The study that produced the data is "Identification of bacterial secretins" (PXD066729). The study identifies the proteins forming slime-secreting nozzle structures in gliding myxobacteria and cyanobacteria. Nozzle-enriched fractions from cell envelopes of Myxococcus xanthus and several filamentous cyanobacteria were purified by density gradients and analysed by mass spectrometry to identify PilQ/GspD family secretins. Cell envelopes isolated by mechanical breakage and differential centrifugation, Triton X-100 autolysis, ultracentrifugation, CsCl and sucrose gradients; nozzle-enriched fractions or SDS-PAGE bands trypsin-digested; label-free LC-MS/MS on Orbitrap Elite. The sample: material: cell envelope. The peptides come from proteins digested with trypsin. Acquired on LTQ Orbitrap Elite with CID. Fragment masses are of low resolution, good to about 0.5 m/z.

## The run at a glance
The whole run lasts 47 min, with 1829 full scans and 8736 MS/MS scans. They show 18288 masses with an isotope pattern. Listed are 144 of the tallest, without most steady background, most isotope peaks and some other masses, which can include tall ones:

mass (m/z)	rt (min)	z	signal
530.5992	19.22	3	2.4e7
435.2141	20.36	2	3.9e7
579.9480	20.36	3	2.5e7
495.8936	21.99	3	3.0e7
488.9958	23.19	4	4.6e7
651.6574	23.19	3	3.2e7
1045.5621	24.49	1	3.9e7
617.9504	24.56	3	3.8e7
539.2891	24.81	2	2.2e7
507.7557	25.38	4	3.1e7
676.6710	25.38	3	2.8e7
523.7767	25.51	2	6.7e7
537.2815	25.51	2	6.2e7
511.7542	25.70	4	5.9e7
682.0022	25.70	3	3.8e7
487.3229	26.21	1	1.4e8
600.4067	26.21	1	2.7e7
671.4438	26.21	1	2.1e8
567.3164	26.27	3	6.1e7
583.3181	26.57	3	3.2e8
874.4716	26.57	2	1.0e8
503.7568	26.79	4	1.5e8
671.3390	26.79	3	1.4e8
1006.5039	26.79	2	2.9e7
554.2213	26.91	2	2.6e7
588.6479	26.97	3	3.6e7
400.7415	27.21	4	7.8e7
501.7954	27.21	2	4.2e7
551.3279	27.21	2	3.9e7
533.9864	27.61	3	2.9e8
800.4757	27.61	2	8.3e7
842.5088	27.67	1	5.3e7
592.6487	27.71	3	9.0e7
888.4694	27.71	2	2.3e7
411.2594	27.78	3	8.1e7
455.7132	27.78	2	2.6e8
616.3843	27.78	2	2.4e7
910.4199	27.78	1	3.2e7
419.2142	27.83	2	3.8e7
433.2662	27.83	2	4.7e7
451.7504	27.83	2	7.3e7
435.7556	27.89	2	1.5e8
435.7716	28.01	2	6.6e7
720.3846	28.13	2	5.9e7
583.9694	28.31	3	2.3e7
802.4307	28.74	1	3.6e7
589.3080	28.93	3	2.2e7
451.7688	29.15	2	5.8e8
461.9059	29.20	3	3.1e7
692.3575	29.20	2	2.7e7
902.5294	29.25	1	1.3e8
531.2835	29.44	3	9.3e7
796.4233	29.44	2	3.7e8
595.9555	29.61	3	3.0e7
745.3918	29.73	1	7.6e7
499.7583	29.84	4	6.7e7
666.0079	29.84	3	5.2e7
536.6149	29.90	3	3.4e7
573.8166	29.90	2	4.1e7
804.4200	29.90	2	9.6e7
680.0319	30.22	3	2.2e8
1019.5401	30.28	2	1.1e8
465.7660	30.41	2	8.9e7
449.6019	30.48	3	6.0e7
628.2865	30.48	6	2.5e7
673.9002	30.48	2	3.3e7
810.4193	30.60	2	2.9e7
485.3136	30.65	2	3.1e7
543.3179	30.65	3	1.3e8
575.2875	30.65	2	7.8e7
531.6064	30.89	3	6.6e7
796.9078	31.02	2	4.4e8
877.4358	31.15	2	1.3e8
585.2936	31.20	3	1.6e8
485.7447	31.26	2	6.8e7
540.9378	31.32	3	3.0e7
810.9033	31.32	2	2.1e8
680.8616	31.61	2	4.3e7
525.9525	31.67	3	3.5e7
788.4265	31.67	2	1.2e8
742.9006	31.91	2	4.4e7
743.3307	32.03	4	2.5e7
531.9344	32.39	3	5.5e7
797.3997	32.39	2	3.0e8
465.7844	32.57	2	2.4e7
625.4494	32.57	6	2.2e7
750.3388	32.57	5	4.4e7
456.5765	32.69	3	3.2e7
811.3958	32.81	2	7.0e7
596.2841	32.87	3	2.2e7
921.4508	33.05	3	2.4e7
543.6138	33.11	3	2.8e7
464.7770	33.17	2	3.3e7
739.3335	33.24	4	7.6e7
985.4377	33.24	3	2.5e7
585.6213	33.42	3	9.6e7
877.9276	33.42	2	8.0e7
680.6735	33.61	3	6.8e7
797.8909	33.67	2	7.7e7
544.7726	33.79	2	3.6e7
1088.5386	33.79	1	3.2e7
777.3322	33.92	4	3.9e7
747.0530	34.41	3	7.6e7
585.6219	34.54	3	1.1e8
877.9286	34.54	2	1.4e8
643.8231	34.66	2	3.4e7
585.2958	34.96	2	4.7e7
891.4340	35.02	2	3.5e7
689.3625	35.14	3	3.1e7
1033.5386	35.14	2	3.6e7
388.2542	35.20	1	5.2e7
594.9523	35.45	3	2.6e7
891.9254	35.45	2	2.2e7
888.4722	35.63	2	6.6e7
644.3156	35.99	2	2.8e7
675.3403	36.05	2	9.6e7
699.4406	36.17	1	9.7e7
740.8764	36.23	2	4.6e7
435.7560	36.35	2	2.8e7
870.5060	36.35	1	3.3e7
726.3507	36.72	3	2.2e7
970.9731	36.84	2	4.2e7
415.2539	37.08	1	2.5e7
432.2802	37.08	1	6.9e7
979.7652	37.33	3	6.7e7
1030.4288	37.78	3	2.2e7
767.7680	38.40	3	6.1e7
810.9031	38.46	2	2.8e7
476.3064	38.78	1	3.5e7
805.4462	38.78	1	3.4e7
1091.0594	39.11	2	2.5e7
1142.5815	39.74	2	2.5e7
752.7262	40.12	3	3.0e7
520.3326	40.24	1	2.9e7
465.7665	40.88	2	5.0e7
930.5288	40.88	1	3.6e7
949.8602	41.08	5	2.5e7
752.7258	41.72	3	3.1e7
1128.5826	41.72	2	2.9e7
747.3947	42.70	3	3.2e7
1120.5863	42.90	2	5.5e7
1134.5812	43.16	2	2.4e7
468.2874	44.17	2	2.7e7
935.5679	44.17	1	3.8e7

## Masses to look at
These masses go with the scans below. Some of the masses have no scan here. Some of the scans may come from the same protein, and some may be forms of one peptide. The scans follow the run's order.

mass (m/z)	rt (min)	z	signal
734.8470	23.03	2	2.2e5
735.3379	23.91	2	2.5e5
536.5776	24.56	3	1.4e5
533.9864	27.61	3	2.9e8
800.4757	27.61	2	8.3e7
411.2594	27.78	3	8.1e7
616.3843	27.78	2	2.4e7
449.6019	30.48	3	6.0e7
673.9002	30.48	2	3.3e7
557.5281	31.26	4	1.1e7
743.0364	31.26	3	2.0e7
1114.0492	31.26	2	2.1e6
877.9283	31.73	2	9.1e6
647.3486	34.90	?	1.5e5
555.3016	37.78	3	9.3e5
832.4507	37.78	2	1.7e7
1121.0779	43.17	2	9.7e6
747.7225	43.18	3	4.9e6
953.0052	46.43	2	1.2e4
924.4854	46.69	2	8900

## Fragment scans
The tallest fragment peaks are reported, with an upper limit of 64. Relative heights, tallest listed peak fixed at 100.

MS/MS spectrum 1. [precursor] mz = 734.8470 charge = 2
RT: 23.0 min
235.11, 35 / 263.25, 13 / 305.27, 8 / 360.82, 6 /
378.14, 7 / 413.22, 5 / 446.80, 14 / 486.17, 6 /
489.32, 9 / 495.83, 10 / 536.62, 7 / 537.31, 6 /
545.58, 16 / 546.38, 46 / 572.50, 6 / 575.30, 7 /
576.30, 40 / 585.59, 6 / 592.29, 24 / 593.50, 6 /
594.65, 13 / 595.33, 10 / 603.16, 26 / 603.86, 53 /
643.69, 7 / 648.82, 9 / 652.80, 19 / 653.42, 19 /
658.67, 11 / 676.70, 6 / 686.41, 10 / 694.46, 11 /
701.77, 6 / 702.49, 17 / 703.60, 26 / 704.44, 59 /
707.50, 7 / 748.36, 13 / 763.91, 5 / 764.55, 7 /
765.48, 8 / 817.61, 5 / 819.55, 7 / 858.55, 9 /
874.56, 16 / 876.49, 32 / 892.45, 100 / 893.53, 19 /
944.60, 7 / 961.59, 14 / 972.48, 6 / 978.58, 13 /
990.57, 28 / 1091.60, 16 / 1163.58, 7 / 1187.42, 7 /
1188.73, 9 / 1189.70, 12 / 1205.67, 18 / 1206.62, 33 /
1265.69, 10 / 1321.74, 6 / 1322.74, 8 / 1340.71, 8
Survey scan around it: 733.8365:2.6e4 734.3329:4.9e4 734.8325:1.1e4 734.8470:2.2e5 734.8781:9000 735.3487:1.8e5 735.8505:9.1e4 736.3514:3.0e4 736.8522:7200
Explained peaks: y6+ = 704.44 | y11++ = 603.86 | y10++ = 546.38 | b5-NH3+ = 576.30 | a2+ = 235.11 | y11+ = 1206.62 | y8+ = 876.49 | y9+ = 990.57 | y12++ = 653.42 | y10+ = 1091.60 | b7-NH3+ = 748.36 | b9+ = 978.58 | b2+ = 263.25 | y6-H2O+ = 686.41 | y9++ = 495.83 | b11+ = 1265.69 | y8-H2O+ = 858.55 | y3+ = 305.27 | b12+ = 1322.74 | b7+ = 765.48 | y7+ = 819.55 | b3+ = 378.14 | b5-H2O+ = 575.30 | y9-H2O+ = 972.48 | y10-H2O++ = 537.31
Possible peptides:
* YVDTNGDGRWTGK	firm
Protein: Lipoprotein (MXAN_2710, Q1D8U6, Myxococcus xanthus)

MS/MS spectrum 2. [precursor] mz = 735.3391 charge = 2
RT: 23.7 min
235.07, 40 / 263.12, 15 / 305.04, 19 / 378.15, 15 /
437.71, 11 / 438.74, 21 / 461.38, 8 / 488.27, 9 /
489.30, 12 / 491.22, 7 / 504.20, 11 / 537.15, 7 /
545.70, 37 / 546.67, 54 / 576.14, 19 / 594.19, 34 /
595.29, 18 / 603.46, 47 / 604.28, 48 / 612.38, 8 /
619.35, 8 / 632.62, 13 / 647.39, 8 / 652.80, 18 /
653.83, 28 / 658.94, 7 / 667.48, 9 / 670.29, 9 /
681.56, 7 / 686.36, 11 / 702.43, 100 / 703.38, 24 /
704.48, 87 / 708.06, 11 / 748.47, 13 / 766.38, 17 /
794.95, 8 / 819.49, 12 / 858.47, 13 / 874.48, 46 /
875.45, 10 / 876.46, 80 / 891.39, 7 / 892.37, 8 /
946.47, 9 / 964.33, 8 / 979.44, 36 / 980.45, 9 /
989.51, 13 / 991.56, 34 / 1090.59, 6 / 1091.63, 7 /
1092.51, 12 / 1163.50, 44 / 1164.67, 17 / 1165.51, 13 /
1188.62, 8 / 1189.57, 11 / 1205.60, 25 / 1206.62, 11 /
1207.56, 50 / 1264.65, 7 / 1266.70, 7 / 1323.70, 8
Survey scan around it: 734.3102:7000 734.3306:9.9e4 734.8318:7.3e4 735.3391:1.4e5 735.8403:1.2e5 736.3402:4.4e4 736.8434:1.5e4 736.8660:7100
Relative to scan 1, the neutral mass is about 0.98 Da heavier. The peaks in common include that scan's b2+, b3+, y3+, y6+, y7+, y8+, y10++ and y11++.
Explained peaks: y6+ = 704.48 | y8+ = 876.46 | y10++ = 546.67 | y11+ = 1207.56 | y11++ = 604.28 | a2+ = 235.07 | b9+ = 979.44 | b5+ = 594.19 | y9+ = 991.56 | y8++ = 438.74 | y3+ = 305.04 | b5-H2O+ = 576.14 | b7+ = 766.38 | b3+ = 378.15 | b2+ = 263.12 | y8-H2O+ = 858.47 | y10+ = 1092.51 | y7+ = 819.49 | y11-H2O+ = 1189.57 | y6-H2O+ = 686.36 | b9+ iso1 = 980.45 | b4-H2O+ = 461.38 | y5+ = 647.39 | b12+ = 1323.70 | y4+ = 491.22 | b11+ = 1266.70
Possible peptides:
* YVDTN[Deamidated]GDGRWTGK	firm
Protein: Lipoprotein (MXAN_2710, Q1D8U6, Myxococcus xanthus)

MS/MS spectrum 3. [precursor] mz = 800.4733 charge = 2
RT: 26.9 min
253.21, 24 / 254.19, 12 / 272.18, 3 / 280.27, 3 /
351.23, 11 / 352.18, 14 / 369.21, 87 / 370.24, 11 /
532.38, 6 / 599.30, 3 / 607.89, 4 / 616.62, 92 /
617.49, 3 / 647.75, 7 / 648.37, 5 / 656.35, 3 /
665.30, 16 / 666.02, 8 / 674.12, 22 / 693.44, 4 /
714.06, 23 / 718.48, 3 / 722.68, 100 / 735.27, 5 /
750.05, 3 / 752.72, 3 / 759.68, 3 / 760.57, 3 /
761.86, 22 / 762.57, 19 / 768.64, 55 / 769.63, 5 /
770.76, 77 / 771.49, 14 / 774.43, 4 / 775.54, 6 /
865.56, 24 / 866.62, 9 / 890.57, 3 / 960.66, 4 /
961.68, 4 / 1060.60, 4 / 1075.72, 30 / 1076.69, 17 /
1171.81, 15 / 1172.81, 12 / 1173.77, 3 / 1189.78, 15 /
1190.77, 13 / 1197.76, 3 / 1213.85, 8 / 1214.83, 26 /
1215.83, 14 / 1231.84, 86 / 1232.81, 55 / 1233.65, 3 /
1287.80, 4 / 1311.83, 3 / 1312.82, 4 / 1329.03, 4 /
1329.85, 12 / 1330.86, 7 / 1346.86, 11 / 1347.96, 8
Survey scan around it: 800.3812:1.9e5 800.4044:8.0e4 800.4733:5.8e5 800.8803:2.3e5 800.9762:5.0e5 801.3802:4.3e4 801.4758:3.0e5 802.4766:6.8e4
Explained peaks: y13++ = 722.68 | y11++ = 616.62 | b3+ = 369.21 | y11+ = 1231.84 | y11+ iso1 = 1232.81 | y7+ = 768.64 | b11+ = 1214.83 | y8+ = 865.56 | y12++ = 674.12 | b3-NH3+ = 352.18 | b11+ iso1 = 1215.83 | y12-NH3+ = 1329.85 | b3+ iso1 = 370.24 | y12+ = 1346.86 | b3-H2O+ = 351.23 | y8+ iso1 = 866.62 | y12+ iso1 = 1347.96 | y11-H2O+ = 1213.85 | y12-NH3+ iso1 = 1330.86 | y7+ iso1 = 769.63 | y6-H2O+ = 693.44 | b11-NH3+ = 1197.76 | b6-NH3+ = 718.48 | b12-NH3+ = 1311.83 | y2+ = 272.18
Possible peptides:
* RPDPIRPGIVLNPR	firm
Protein: Lipoprotein (MXAN_2710, Q1D8U6, Myxococcus xanthus)

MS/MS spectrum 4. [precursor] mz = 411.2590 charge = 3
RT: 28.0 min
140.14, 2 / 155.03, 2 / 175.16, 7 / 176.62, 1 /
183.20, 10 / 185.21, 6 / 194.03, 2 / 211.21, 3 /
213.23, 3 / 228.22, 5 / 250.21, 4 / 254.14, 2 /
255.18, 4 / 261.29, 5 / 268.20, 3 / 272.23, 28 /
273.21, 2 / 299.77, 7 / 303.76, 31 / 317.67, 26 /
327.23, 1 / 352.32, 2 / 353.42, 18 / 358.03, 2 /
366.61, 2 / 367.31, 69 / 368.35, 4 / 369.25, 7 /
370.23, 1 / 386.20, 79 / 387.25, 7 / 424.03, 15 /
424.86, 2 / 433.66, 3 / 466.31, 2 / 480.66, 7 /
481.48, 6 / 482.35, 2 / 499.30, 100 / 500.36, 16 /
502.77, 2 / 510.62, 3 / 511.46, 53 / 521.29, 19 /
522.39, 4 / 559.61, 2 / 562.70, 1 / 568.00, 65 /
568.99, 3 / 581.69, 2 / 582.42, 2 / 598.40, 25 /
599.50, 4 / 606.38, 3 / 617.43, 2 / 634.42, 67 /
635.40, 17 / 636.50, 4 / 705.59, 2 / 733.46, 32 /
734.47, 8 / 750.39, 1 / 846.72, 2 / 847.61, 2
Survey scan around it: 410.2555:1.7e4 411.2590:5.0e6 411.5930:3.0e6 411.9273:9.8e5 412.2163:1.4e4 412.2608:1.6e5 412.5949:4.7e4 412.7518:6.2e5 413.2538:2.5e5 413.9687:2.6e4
Explained peaks: y4+ = 499.30 | y3+ = 386.20 | b7++ or b3+ = 367.31 | b6+ = 634.42 | y10++ = 568.00 | y9++ = 511.46 | b7+ = 733.46 | y2+ = 272.23 | b6++ = 317.67 | y5+ = 598.40 | b5+ = 521.29 | b6+ iso1 = 635.40 | y4+ iso1 = 500.36 | b8++ = 424.03 | a2+ = 183.20 | b7+ iso1 = 734.47 | y1+ = 175.16 | y5++ = 299.77 | y3+ iso1 = 387.25 | y3-NH3+ = 369.25 | b5++ = 261.29 | y4++ = 250.21 | y2-NH3+ = 255.18 | y5+ iso1 = 599.50 | b5+ iso1 = 522.39 | b2+ = 211.21 | y2-H2O+ = 254.14 | b8+ = 846.72 | y3-NH3+ iso1 = 370.23
Possible peptides:
* PIRPGIVLNPR	firm
Protein: Lipoprotein (MXAN_2710, Q1D8U6, Myxococcus xanthus)

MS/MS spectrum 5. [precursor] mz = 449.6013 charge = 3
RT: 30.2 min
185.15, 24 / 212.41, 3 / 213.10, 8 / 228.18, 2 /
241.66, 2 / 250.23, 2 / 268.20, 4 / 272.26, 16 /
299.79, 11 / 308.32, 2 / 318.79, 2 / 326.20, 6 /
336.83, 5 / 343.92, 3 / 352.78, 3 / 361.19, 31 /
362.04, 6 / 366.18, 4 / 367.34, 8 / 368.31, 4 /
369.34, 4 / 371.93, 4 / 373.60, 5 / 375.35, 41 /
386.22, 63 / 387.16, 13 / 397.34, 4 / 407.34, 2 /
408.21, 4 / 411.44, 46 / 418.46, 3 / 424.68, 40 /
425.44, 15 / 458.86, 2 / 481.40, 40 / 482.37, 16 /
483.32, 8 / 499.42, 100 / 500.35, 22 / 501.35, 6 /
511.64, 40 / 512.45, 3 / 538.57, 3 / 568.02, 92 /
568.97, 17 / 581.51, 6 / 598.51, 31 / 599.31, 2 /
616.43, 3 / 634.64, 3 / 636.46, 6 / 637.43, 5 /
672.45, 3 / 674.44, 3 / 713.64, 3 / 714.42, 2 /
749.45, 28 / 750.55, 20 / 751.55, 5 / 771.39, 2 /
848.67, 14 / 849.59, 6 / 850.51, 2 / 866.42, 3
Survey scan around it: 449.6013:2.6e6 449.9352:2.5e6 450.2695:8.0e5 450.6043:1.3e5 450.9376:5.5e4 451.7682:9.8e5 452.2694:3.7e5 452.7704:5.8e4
Against scan 4, the neutral mass is about 115.03 Da heavier. Recurring here: scan 4's y2+, y3+, y4+, y5+, y5++, y9++ and y10++. Moved by the same mass, divided by the ion's charge: that scan's b2+ to 326.20 (b3+ here), b5+ to 636.46 (b6+ here), b5++ to 318.79 (b6++ here), b6+ to 749.45 (b7+ here), b6++ to 375.35 (b7++ here).
Explained peaks: y4+ = 499.42 | y10++ = 568.02 | y3+ = 386.22 | y11+++ = 411.44 | b7++ = 375.35 | b8++ = 424.68 | b9++ or y4-H2O+ = 481.40 | y9++ = 511.64 | y5+ = 598.51 | b7+ = 749.45 | a2+ = 185.15 | y4+ iso1 = 500.35 | y2+ = 272.26 | b8+ = 848.67 | y3+ iso1 = 387.16 | y5++ = 299.79 | b2+ = 213.10 | b6+ = 636.46 | b8+ iso1 = 849.59 | b3+ = 326.20 | b10++ = 538.57 | y5+ iso1 = 599.31 | b6++ = 318.79
Possible peptides:
* DPIRPGIVLNPR	firm
Protein: Lipoprotein (MXAN_2710, Q1D8U6, Myxococcus xanthus)

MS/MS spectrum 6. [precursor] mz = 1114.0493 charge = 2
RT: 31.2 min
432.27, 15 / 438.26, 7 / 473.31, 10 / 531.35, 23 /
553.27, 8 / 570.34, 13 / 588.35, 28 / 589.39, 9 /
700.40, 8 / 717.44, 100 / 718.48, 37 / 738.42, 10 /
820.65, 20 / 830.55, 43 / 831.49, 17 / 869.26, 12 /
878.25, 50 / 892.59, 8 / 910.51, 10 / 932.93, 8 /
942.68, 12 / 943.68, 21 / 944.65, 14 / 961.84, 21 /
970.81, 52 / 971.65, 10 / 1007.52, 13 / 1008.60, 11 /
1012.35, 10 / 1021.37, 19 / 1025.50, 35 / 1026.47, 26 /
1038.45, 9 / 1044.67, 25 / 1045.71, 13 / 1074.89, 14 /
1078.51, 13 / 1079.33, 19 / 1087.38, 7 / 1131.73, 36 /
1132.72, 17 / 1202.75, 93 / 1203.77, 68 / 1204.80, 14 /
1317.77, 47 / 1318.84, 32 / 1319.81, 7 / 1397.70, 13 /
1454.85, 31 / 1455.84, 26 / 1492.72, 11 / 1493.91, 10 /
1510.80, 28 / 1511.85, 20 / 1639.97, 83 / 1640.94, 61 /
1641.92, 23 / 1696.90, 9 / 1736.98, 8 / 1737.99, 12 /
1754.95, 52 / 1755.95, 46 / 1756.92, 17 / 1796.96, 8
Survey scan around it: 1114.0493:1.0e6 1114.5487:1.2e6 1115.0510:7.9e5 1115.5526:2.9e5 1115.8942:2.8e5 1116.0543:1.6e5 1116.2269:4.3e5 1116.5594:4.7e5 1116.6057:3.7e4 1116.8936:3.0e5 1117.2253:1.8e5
Explained peaks: y5+ = 717.44 | y10+ = 1202.75 | y14+ = 1639.97 | y10+ iso1 = 1203.77 | y14+ iso1 = 1640.94 | y17++ = 970.81 | y15+ = 1754.95 | y15++ = 878.25 | y11+ = 1317.77 | y15+ iso1 = 1755.95 | y6+ = 830.55 | y5+ iso1 = 718.48 | y9+ = 1131.73 | b9+ = 1025.50 | y11+ iso1 = 1318.84 | y12+ = 1454.85 | b14+ = 1510.80 | b5+ = 588.35 | b9+ iso1 = 1026.47 | y12+ iso1 = 1455.84 | y8+ = 1044.67 | y4+ = 531.35 | y7+ = 943.68 | b14+ iso1 = 1511.85 | y14++ = 820.65 | y18++ = 1021.37 | y9+ iso1 = 1132.72 | y6+ iso1 = 831.49 | y3+ = 432.27 | y7+ iso1 = 944.65 | b13+ = 1397.70 | b9-H2O+ = 1007.52 | b5-H2O+ = 570.34 | b10-H2O+ = 1078.51 | y8+ iso1 = 1045.71 | y15-NH3+ = 1737.99 | b9-H2O+ iso1 = 1008.60 | b14-H2O+ = 1492.72 | b14-H2O+ iso1 = 1493.91 | b8+ = 910.51 | b4+ = 473.31 | b5+ iso1 = 589.39 | b15+ = 1696.90 | y5-NH3+ = 700.40 | y15-H2O+ = 1736.98 | y16-H2O++ = 932.93 | b8-H2O+ = 892.59
Possible peptides:
* WTGKN[Deamidated]GQHDASTLIWVQER	firm
Protein: Lipoprotein (MXAN_2710, Q1D8U6, Myxococcus xanthus)

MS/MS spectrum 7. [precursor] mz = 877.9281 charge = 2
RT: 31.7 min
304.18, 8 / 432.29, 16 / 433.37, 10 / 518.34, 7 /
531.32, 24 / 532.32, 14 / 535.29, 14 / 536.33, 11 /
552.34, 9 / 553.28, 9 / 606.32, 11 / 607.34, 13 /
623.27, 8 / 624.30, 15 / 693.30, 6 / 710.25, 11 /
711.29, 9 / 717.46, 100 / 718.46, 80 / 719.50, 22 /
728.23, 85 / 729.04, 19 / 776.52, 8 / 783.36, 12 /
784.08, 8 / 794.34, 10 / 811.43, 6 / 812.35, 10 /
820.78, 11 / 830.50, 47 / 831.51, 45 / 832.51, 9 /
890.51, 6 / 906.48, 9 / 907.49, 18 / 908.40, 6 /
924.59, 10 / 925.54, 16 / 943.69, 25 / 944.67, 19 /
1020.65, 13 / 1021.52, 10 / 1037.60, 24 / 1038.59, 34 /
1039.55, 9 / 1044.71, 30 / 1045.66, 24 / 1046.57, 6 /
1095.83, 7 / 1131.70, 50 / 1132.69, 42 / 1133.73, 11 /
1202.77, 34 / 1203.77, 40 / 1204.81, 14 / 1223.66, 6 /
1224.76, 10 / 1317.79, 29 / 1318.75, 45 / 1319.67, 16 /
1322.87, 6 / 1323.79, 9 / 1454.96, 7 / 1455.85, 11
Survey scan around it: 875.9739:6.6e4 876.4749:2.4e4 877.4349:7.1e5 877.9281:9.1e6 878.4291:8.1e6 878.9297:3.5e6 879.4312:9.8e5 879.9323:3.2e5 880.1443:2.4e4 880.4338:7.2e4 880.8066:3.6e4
Relative to scan 6, this peptide measures about 472.24 Da lighter. The peaks in common include scan 6's y6+, y7+, y8+, y9+, y10+, y11+, y12+ and y14++. Shifted by that mass: scan 6's b9+ to 553.28 (b5+ here), b13+ to 925.54 (b9+ here), b14+ to 1038.59 (b10+ here), b15+ to 1224.76 (b11+ here).
Explained peaks: y5+ = 717.46 | y12++ = 728.23 | y9+ = 1131.70 | y6+ = 830.50 | y9+ iso1 = 1132.69 | y10+ = 1202.77 | b10+ = 1038.59 | y8+ = 1044.71 | y11+ = 1317.79 | y7+ = 943.69 | y4+ = 531.32 | y8+ iso1 = 1045.66 | y7+ iso1 = 944.67 | b9-H2O+ = 907.49 | b9+ = 925.54 | y3+ = 432.29 | b6+ = 624.30 | b5-H2O+ = 535.29 | b6-NH3+ = 607.34 | b10-H2O+ = 1020.65 | y14++ = 820.78 | b6-H2O+ = 606.32 | b11+ = 1224.76 | b8-H2O+ = 794.34 | b8+ = 812.35 | b5+ = 553.28 | b10+ iso1 = 1039.55 | b12+ = 1323.79 | y2+ = 304.18 | y12+ = 1454.96 | b7-H2O+ = 693.30 | y14-H2O++ = 811.43
Possible peptides:
* N[Deamidated]GQHDASTLIWVQER	fair
* NGQ[Deamidated]HDASTLIWVQER	speculative
Too few site-determining ions to place the modification firmly.
Protein: Lipoprotein (MXAN_2710, Q1D8U6, Myxococcus xanthus)

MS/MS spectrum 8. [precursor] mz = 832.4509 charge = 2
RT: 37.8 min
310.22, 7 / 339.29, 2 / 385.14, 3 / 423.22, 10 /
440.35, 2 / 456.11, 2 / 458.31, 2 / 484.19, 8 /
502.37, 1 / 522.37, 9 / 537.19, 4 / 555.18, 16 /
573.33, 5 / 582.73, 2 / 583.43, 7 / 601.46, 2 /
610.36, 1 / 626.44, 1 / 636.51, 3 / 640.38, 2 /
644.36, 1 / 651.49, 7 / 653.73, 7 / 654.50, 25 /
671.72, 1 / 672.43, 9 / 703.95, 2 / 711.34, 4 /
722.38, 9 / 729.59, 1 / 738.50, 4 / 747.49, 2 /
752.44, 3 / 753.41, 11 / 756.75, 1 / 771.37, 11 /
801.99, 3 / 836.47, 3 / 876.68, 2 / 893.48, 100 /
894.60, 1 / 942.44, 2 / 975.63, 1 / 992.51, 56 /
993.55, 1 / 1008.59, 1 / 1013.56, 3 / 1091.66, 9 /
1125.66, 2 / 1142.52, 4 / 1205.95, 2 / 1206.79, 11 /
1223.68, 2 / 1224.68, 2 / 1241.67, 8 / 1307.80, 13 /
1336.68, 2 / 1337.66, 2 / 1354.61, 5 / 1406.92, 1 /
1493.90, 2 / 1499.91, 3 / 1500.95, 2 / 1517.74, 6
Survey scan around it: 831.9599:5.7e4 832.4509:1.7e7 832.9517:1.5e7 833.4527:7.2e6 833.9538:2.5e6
Explained peaks: y8+ = 893.48 | y9+ = 992.51 | b7-H2O+ or y12++ = 654.50 | b6-H2O+ = 555.18 | y12+ = 1307.80 | y11+ = 1206.79 | b8-H2O+ = 753.41 | b8+ = 771.37 | y3+ = 423.22 | y10+ = 1091.66 | b7+ = 672.43 | y4+ = 522.37 | y6+ = 722.38 | b13+ = 1241.67 | y2+ = 310.22 | y5+ = 651.49 | b15+ = 1517.74 | b14+ = 1354.61 | b6+ = 573.33 | y14-H2O++ = 738.50 | b12+ = 1142.52 | b11+ = 1013.56 | y7+ = 836.47 | b15-H2O+ = 1499.91 | b10+ = 942.44 | b15-H2O+ iso1 = 1500.95 | b5+ = 458.31 | b13-NH3+ = 1224.68 | b4-H2O+ = 339.29 | y14++ = 747.49 | y14+ = 1493.90 | b14-H2O+ = 1336.68 | y9+ iso1 = 993.55 | y8+ iso1 = 894.60
Possible peptides:
* AVSVTDVVGNAEVLYK	firm
Protein: Lipoprotein (MXAN_2710, Q1D8U6, Myxococcus xanthus)

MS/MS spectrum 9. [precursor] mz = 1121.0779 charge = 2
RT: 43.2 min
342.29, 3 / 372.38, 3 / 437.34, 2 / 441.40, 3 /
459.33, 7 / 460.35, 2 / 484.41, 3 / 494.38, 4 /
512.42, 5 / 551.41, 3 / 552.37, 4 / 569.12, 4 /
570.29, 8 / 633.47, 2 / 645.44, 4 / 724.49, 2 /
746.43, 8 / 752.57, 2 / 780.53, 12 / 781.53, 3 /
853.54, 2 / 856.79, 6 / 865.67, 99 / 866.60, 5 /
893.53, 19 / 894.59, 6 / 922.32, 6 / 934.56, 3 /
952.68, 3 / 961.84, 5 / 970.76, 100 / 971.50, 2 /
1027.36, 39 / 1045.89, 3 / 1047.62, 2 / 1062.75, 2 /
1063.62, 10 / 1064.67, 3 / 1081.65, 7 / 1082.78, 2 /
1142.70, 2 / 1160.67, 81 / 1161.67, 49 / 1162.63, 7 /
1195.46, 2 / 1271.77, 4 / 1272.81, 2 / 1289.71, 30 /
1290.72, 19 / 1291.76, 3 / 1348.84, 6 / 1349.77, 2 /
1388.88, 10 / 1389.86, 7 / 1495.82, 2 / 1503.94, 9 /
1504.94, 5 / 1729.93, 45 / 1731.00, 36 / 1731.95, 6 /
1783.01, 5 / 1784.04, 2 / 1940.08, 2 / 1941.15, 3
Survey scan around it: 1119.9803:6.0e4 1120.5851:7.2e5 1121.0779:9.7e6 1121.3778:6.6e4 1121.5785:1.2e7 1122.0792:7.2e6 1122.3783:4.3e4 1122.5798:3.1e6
Explained peaks: y17++ = 970.76 | y15++ = 865.67 | y10+ = 1160.67 | y10+ iso1 = 1161.67 | y15+ = 1729.93 | y18++ = 1027.36 | y15+ iso1 = 1731.00 | y11+ = 1289.71 | y7+ = 893.53 | y11+ iso1 = 1290.72 | y12+ = 1388.88 | y9+ = 1063.62 | y13+ = 1503.94 | y6+ = 746.43 | y4+ = 459.33 | b10+ = 1081.65 | y12+ iso1 = 1389.86 | b13+ = 1348.84 | y7+ iso1 = 894.59 | y13+ iso1 = 1504.94 | b16+ = 1783.01 | b5+ = 512.42 | y11-H2O+ = 1271.77 | b5-H2O+ = 494.38 | y5+ = 645.44 | b9+ = 952.68 | y3+ = 372.38 | b9-H2O+ = 934.56 | y4-H2O+ = 441.40 | a5+ = 484.41 | b10+ iso1 = 1082.78 | y10-H2O+ = 1142.70 | y13++ = 752.57 | y4+ iso1 = 460.35 | b14+ = 1495.82 | y17+ = 1940.08 | b16+ iso1 = 1784.04 | b8+ = 853.54 | b13+ iso1 = 1349.77
Possible peptides:
* TSLPLPQ[Deamidated]DVEPGIFTWSPQK	good
Protein: Lipoprotein (MXAN_2710, Q1D8U6, Myxococcus xanthus)

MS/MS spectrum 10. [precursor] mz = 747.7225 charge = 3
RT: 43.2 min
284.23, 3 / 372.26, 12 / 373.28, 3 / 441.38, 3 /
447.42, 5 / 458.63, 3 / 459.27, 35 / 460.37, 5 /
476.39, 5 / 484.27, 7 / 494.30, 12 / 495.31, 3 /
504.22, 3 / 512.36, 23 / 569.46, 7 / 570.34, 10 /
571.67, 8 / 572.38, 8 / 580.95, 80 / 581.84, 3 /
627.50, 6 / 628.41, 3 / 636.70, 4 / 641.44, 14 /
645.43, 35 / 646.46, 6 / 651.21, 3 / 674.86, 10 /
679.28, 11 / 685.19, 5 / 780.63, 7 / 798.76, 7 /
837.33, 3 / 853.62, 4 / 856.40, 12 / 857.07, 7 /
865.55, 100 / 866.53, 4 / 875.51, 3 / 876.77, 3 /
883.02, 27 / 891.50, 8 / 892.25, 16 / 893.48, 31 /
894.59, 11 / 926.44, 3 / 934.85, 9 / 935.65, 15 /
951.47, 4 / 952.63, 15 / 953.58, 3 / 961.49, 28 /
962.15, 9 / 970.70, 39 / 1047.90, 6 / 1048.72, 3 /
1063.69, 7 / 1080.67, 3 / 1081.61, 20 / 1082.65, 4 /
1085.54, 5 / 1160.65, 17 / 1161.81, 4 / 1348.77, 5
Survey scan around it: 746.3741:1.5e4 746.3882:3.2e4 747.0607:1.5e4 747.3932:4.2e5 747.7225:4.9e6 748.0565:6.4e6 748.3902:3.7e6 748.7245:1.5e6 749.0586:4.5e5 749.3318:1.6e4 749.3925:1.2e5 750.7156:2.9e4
Same neutral mass as scan 9, in a different charge state and at about the same time. The peaks in common include scan 9's b13+, y3+, y4+, y7+, y9+, y10+, y15++ and y17++.
Explained peaks: y15++ = 865.55 | y10++ = 580.95 | y17++ = 970.70 | y5+ or y11++ = 645.43 | y4+ = 459.27 | y7+ = 893.48 | y17-H2O++ = 961.49 | b16-H2O++ = 883.02 | b5+ = 512.36 | b10+ = 1081.61 | y10+ = 1160.65 | b16++ = 892.25 | b9+ = 952.63 | b17++ = 935.65 | b5-H2O+ = 494.30 | y15-H2O++ = 856.40 | y3+ = 372.26 | y7+ iso1 = 894.59 | b13++ = 674.86 | y9+ = 1063.69 | y4+ iso1 = 460.37 | y7++ = 447.42 | b13+ = 1348.77 | b10+ iso1 = 1082.65 | y10+ iso1 = 1161.81 | b8+ = 853.62 | b5-H2O+ iso1 = 495.31 | b3-H2O+ = 284.23 | b9+ iso1 = 953.58 | y7-H2O+ = 875.51 | y3+ iso1 = 373.28 | y4-H2O+ = 441.38
Possible peptides:
* TSLPLPQ[Deamidated]DVEPGIFTWSPQK	good
Protein: Lipoprotein (MXAN_2710, Q1D8U6, Myxococcus xanthus)

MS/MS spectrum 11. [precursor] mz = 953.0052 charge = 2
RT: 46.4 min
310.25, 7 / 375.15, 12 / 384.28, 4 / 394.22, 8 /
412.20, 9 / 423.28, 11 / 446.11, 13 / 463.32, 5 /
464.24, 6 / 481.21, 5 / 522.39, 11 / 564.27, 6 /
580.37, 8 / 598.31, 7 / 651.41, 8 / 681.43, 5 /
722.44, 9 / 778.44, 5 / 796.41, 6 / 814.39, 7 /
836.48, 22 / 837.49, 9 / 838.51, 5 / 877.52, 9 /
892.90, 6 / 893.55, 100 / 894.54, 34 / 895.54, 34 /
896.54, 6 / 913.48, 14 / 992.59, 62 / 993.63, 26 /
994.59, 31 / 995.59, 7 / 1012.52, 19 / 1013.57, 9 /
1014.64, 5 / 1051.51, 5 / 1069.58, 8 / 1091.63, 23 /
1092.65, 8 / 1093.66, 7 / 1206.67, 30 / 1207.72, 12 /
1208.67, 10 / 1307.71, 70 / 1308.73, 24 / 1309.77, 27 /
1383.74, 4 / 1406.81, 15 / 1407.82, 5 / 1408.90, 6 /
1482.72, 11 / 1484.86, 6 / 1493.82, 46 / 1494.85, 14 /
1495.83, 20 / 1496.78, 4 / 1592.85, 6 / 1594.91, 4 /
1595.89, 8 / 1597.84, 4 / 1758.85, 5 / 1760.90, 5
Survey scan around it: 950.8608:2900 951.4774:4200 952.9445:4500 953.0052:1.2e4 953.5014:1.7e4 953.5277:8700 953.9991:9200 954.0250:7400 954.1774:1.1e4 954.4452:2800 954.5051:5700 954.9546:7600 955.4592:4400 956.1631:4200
Against scan 8, the neutral mass is about 241.11 Da heavier. Recurring here: scan 8's y6+, y7+, y8+, y9+, y10+, y11+, y12+ and y14+. Moved by the same mass: that scan's b6+ to 814.39 (b9+ here), b7+ to 913.48 (b10+ here), b8+ to 1012.52 (b11+ here), b12+ to 1383.74 (b15+ here), b13+ to 1482.72 (b16+ here).
Explained peaks: y8+ = 893.55 | y12+ = 1307.71 | y9+ = 992.59 | y14+ = 1493.82 | y8+ iso1 = 894.54 | b11-H2O+ = 994.59 | y11+ = 1206.67 | y9+ iso1 = 993.63 | y12+ iso1 = 1308.73 | y10+ = 1091.63 | y7+ = 836.48 | b11+ = 1012.52 | y13+ = 1406.81 | b10+ = 913.48 | y14+ iso1 = 1494.85 | y11+ iso1 = 1207.72 | y3+ = 423.28 | b16+ = 1482.72 | y4+ = 522.39 | y6+ = 722.44 | b5+ = 412.20 | y7+ iso1 = 837.49 | b11+ iso1 = 1013.57 | b12+ = 1069.58 | y5+ = 651.41 | b7-H2O+ = 580.37 | b17+ = 1595.89 | b5-H2O+ = 394.22 | y10+ iso1 = 1092.65 | b11-H2O+ iso1 = 995.59 | b7+ = 598.31 | b9+ = 814.39 | y2+ = 310.25 | b9-H2O+ = 796.41 | y15+ = 1592.85 | b18+ = 1758.85 | b8-H2O+ = 681.43 | b6-H2O+ = 481.21 | b12-H2O+ = 1051.51 | y13+ iso1 = 1407.82 | b15+ = 1383.74 | a5+ = 384.28
Possible peptides:
* GPSAVSVTDVVGNAEVLYK	firm
Protein: Lipoprotein (MXAN_2710, Q1D8U6, Myxococcus xanthus)

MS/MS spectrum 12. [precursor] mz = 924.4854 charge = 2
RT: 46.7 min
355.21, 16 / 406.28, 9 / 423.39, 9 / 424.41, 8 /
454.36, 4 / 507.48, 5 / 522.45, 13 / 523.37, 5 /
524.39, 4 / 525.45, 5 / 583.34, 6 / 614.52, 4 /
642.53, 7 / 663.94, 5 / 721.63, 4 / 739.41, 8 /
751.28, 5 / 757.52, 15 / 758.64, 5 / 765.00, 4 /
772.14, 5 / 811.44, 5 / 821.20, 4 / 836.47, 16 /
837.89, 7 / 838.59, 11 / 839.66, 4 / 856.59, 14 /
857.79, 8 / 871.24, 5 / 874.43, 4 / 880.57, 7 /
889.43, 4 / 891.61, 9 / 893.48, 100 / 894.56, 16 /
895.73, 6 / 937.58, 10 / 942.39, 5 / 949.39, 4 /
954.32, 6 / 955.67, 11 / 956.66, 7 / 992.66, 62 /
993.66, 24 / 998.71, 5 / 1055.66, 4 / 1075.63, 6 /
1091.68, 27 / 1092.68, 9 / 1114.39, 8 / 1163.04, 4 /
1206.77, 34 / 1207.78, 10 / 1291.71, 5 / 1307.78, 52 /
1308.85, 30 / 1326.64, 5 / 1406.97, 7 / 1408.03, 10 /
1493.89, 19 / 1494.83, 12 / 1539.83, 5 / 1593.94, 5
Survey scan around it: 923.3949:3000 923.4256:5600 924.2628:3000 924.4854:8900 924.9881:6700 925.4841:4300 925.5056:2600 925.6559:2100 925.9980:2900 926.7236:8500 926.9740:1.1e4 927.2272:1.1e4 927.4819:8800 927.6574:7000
Against scan 11, this peptide measures about 57.04 Da lighter. Shared peaks include that scan's y7+, y8+, y9+, y10+, y11+, y12+, y13+ and y14+. Shifted by that mass: that scan's b5+ to 355.21 (b4+ here), b9+ to 757.52 (b8+ here), b10+ to 856.59 (b9+ here), b11+ to 955.67 (b10+ here), b15+ to 1326.64 (b14+ here).
Explained peaks: y8+ = 893.48 | y9+ = 992.66 | y12+ = 1307.78 | y11+ = 1206.77 | y12+ iso1 = 1308.85 | y10+ = 1091.68 | y9+ iso1 = 993.66 | y14+ = 1493.89 | y7+ = 836.47 | b4+ = 355.21 | y8+ iso1 = 894.56 | b8+ = 757.52 | b9+ = 856.59 | y4+ = 522.45 | y14+ iso1 = 1494.83 | b9-H2O+ = 838.59 | b10+ = 955.67 | b10-H2O+ = 937.58 | y11+ iso1 = 1207.78 | y10+ iso1 = 1092.68 | y3+ = 423.39 | y3-NH3+ = 406.28 | b8-H2O+ = 739.41 | b10+ iso1 = 956.66 | y13+ = 1406.97 | b7+ = 642.53 | b14+ = 1326.64 | b8+ iso1 = 758.64 | a7+ = 614.52 | b9-H2O+ iso1 = 839.66
Possible peptides:
* PSAVSVTDVVGNAEVLYK	good
Protein: Lipoprotein (MXAN_2710, Q1D8U6, Myxococcus xanthus)

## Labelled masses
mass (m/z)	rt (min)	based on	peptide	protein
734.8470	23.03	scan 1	YVDTNGDGRWTGK	Lipoprotein (Q1D8U6)
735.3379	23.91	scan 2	YVDTN[Deamidated]GDGRWTGK	Lipoprotein (Q1D8U6)
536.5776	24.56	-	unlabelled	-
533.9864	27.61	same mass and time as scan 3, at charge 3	RPDPIRPGIVLNPR	Lipoprotein (Q1D8U6)
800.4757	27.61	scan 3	RPDPIRPGIVLNPR	Lipoprotein (Q1D8U6)
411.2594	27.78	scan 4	PIRPGIVLNPR	Lipoprotein (Q1D8U6)
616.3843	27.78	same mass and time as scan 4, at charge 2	PIRPGIVLNPR	Lipoprotein (Q1D8U6)
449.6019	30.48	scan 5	DPIRPGIVLNPR	Lipoprotein (Q1D8U6)
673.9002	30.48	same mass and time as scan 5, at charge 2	DPIRPGIVLNPR	Lipoprotein (Q1D8U6)
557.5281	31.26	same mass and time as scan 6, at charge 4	WTGKN[Deamidated]GQHDASTLIWVQER	Lipoprotein (Q1D8U6)
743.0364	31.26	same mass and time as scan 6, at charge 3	WTGKN[Deamidated]GQHDASTLIWVQER	Lipoprotein (Q1D8U6)
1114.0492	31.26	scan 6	WTGKN[Deamidated]GQHDASTLIWVQER	Lipoprotein (Q1D8U6)
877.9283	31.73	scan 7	N[Deamidated]GQHDASTLIWVQER (site uncertain)	Lipoprotein (Q1D8U6)
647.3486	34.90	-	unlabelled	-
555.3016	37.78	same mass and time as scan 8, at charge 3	AVSVTDVVGNAEVLYK	Lipoprotein (Q1D8U6)
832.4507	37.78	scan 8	AVSVTDVVGNAEVLYK	Lipoprotein (Q1D8U6)
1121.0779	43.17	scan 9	TSLPLPQ[Deamidated]DVEPGIFTWSPQK	Lipoprotein (Q1D8U6)
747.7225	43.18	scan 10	TSLPLPQ[Deamidated]DVEPGIFTWSPQK	Lipoprotein (Q1D8U6)
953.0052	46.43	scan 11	GPSAVSVTDVVGNAEVLYK	Lipoprotein (Q1D8U6)
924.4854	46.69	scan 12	PSAVSVTDVVGNAEVLYK	Lipoprotein (Q1D8U6)

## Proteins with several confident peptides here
- Scans 1, 2, 3, 4, 5, 6, 7, 8, 9, 10, 11 and 12: 10 peptides of Lipoprotein (MXAN_2710, Q1D8U6, Myxococcus xanthus). These scans cover residues 216-254, 296-309 and 362-389 of its 531 residues.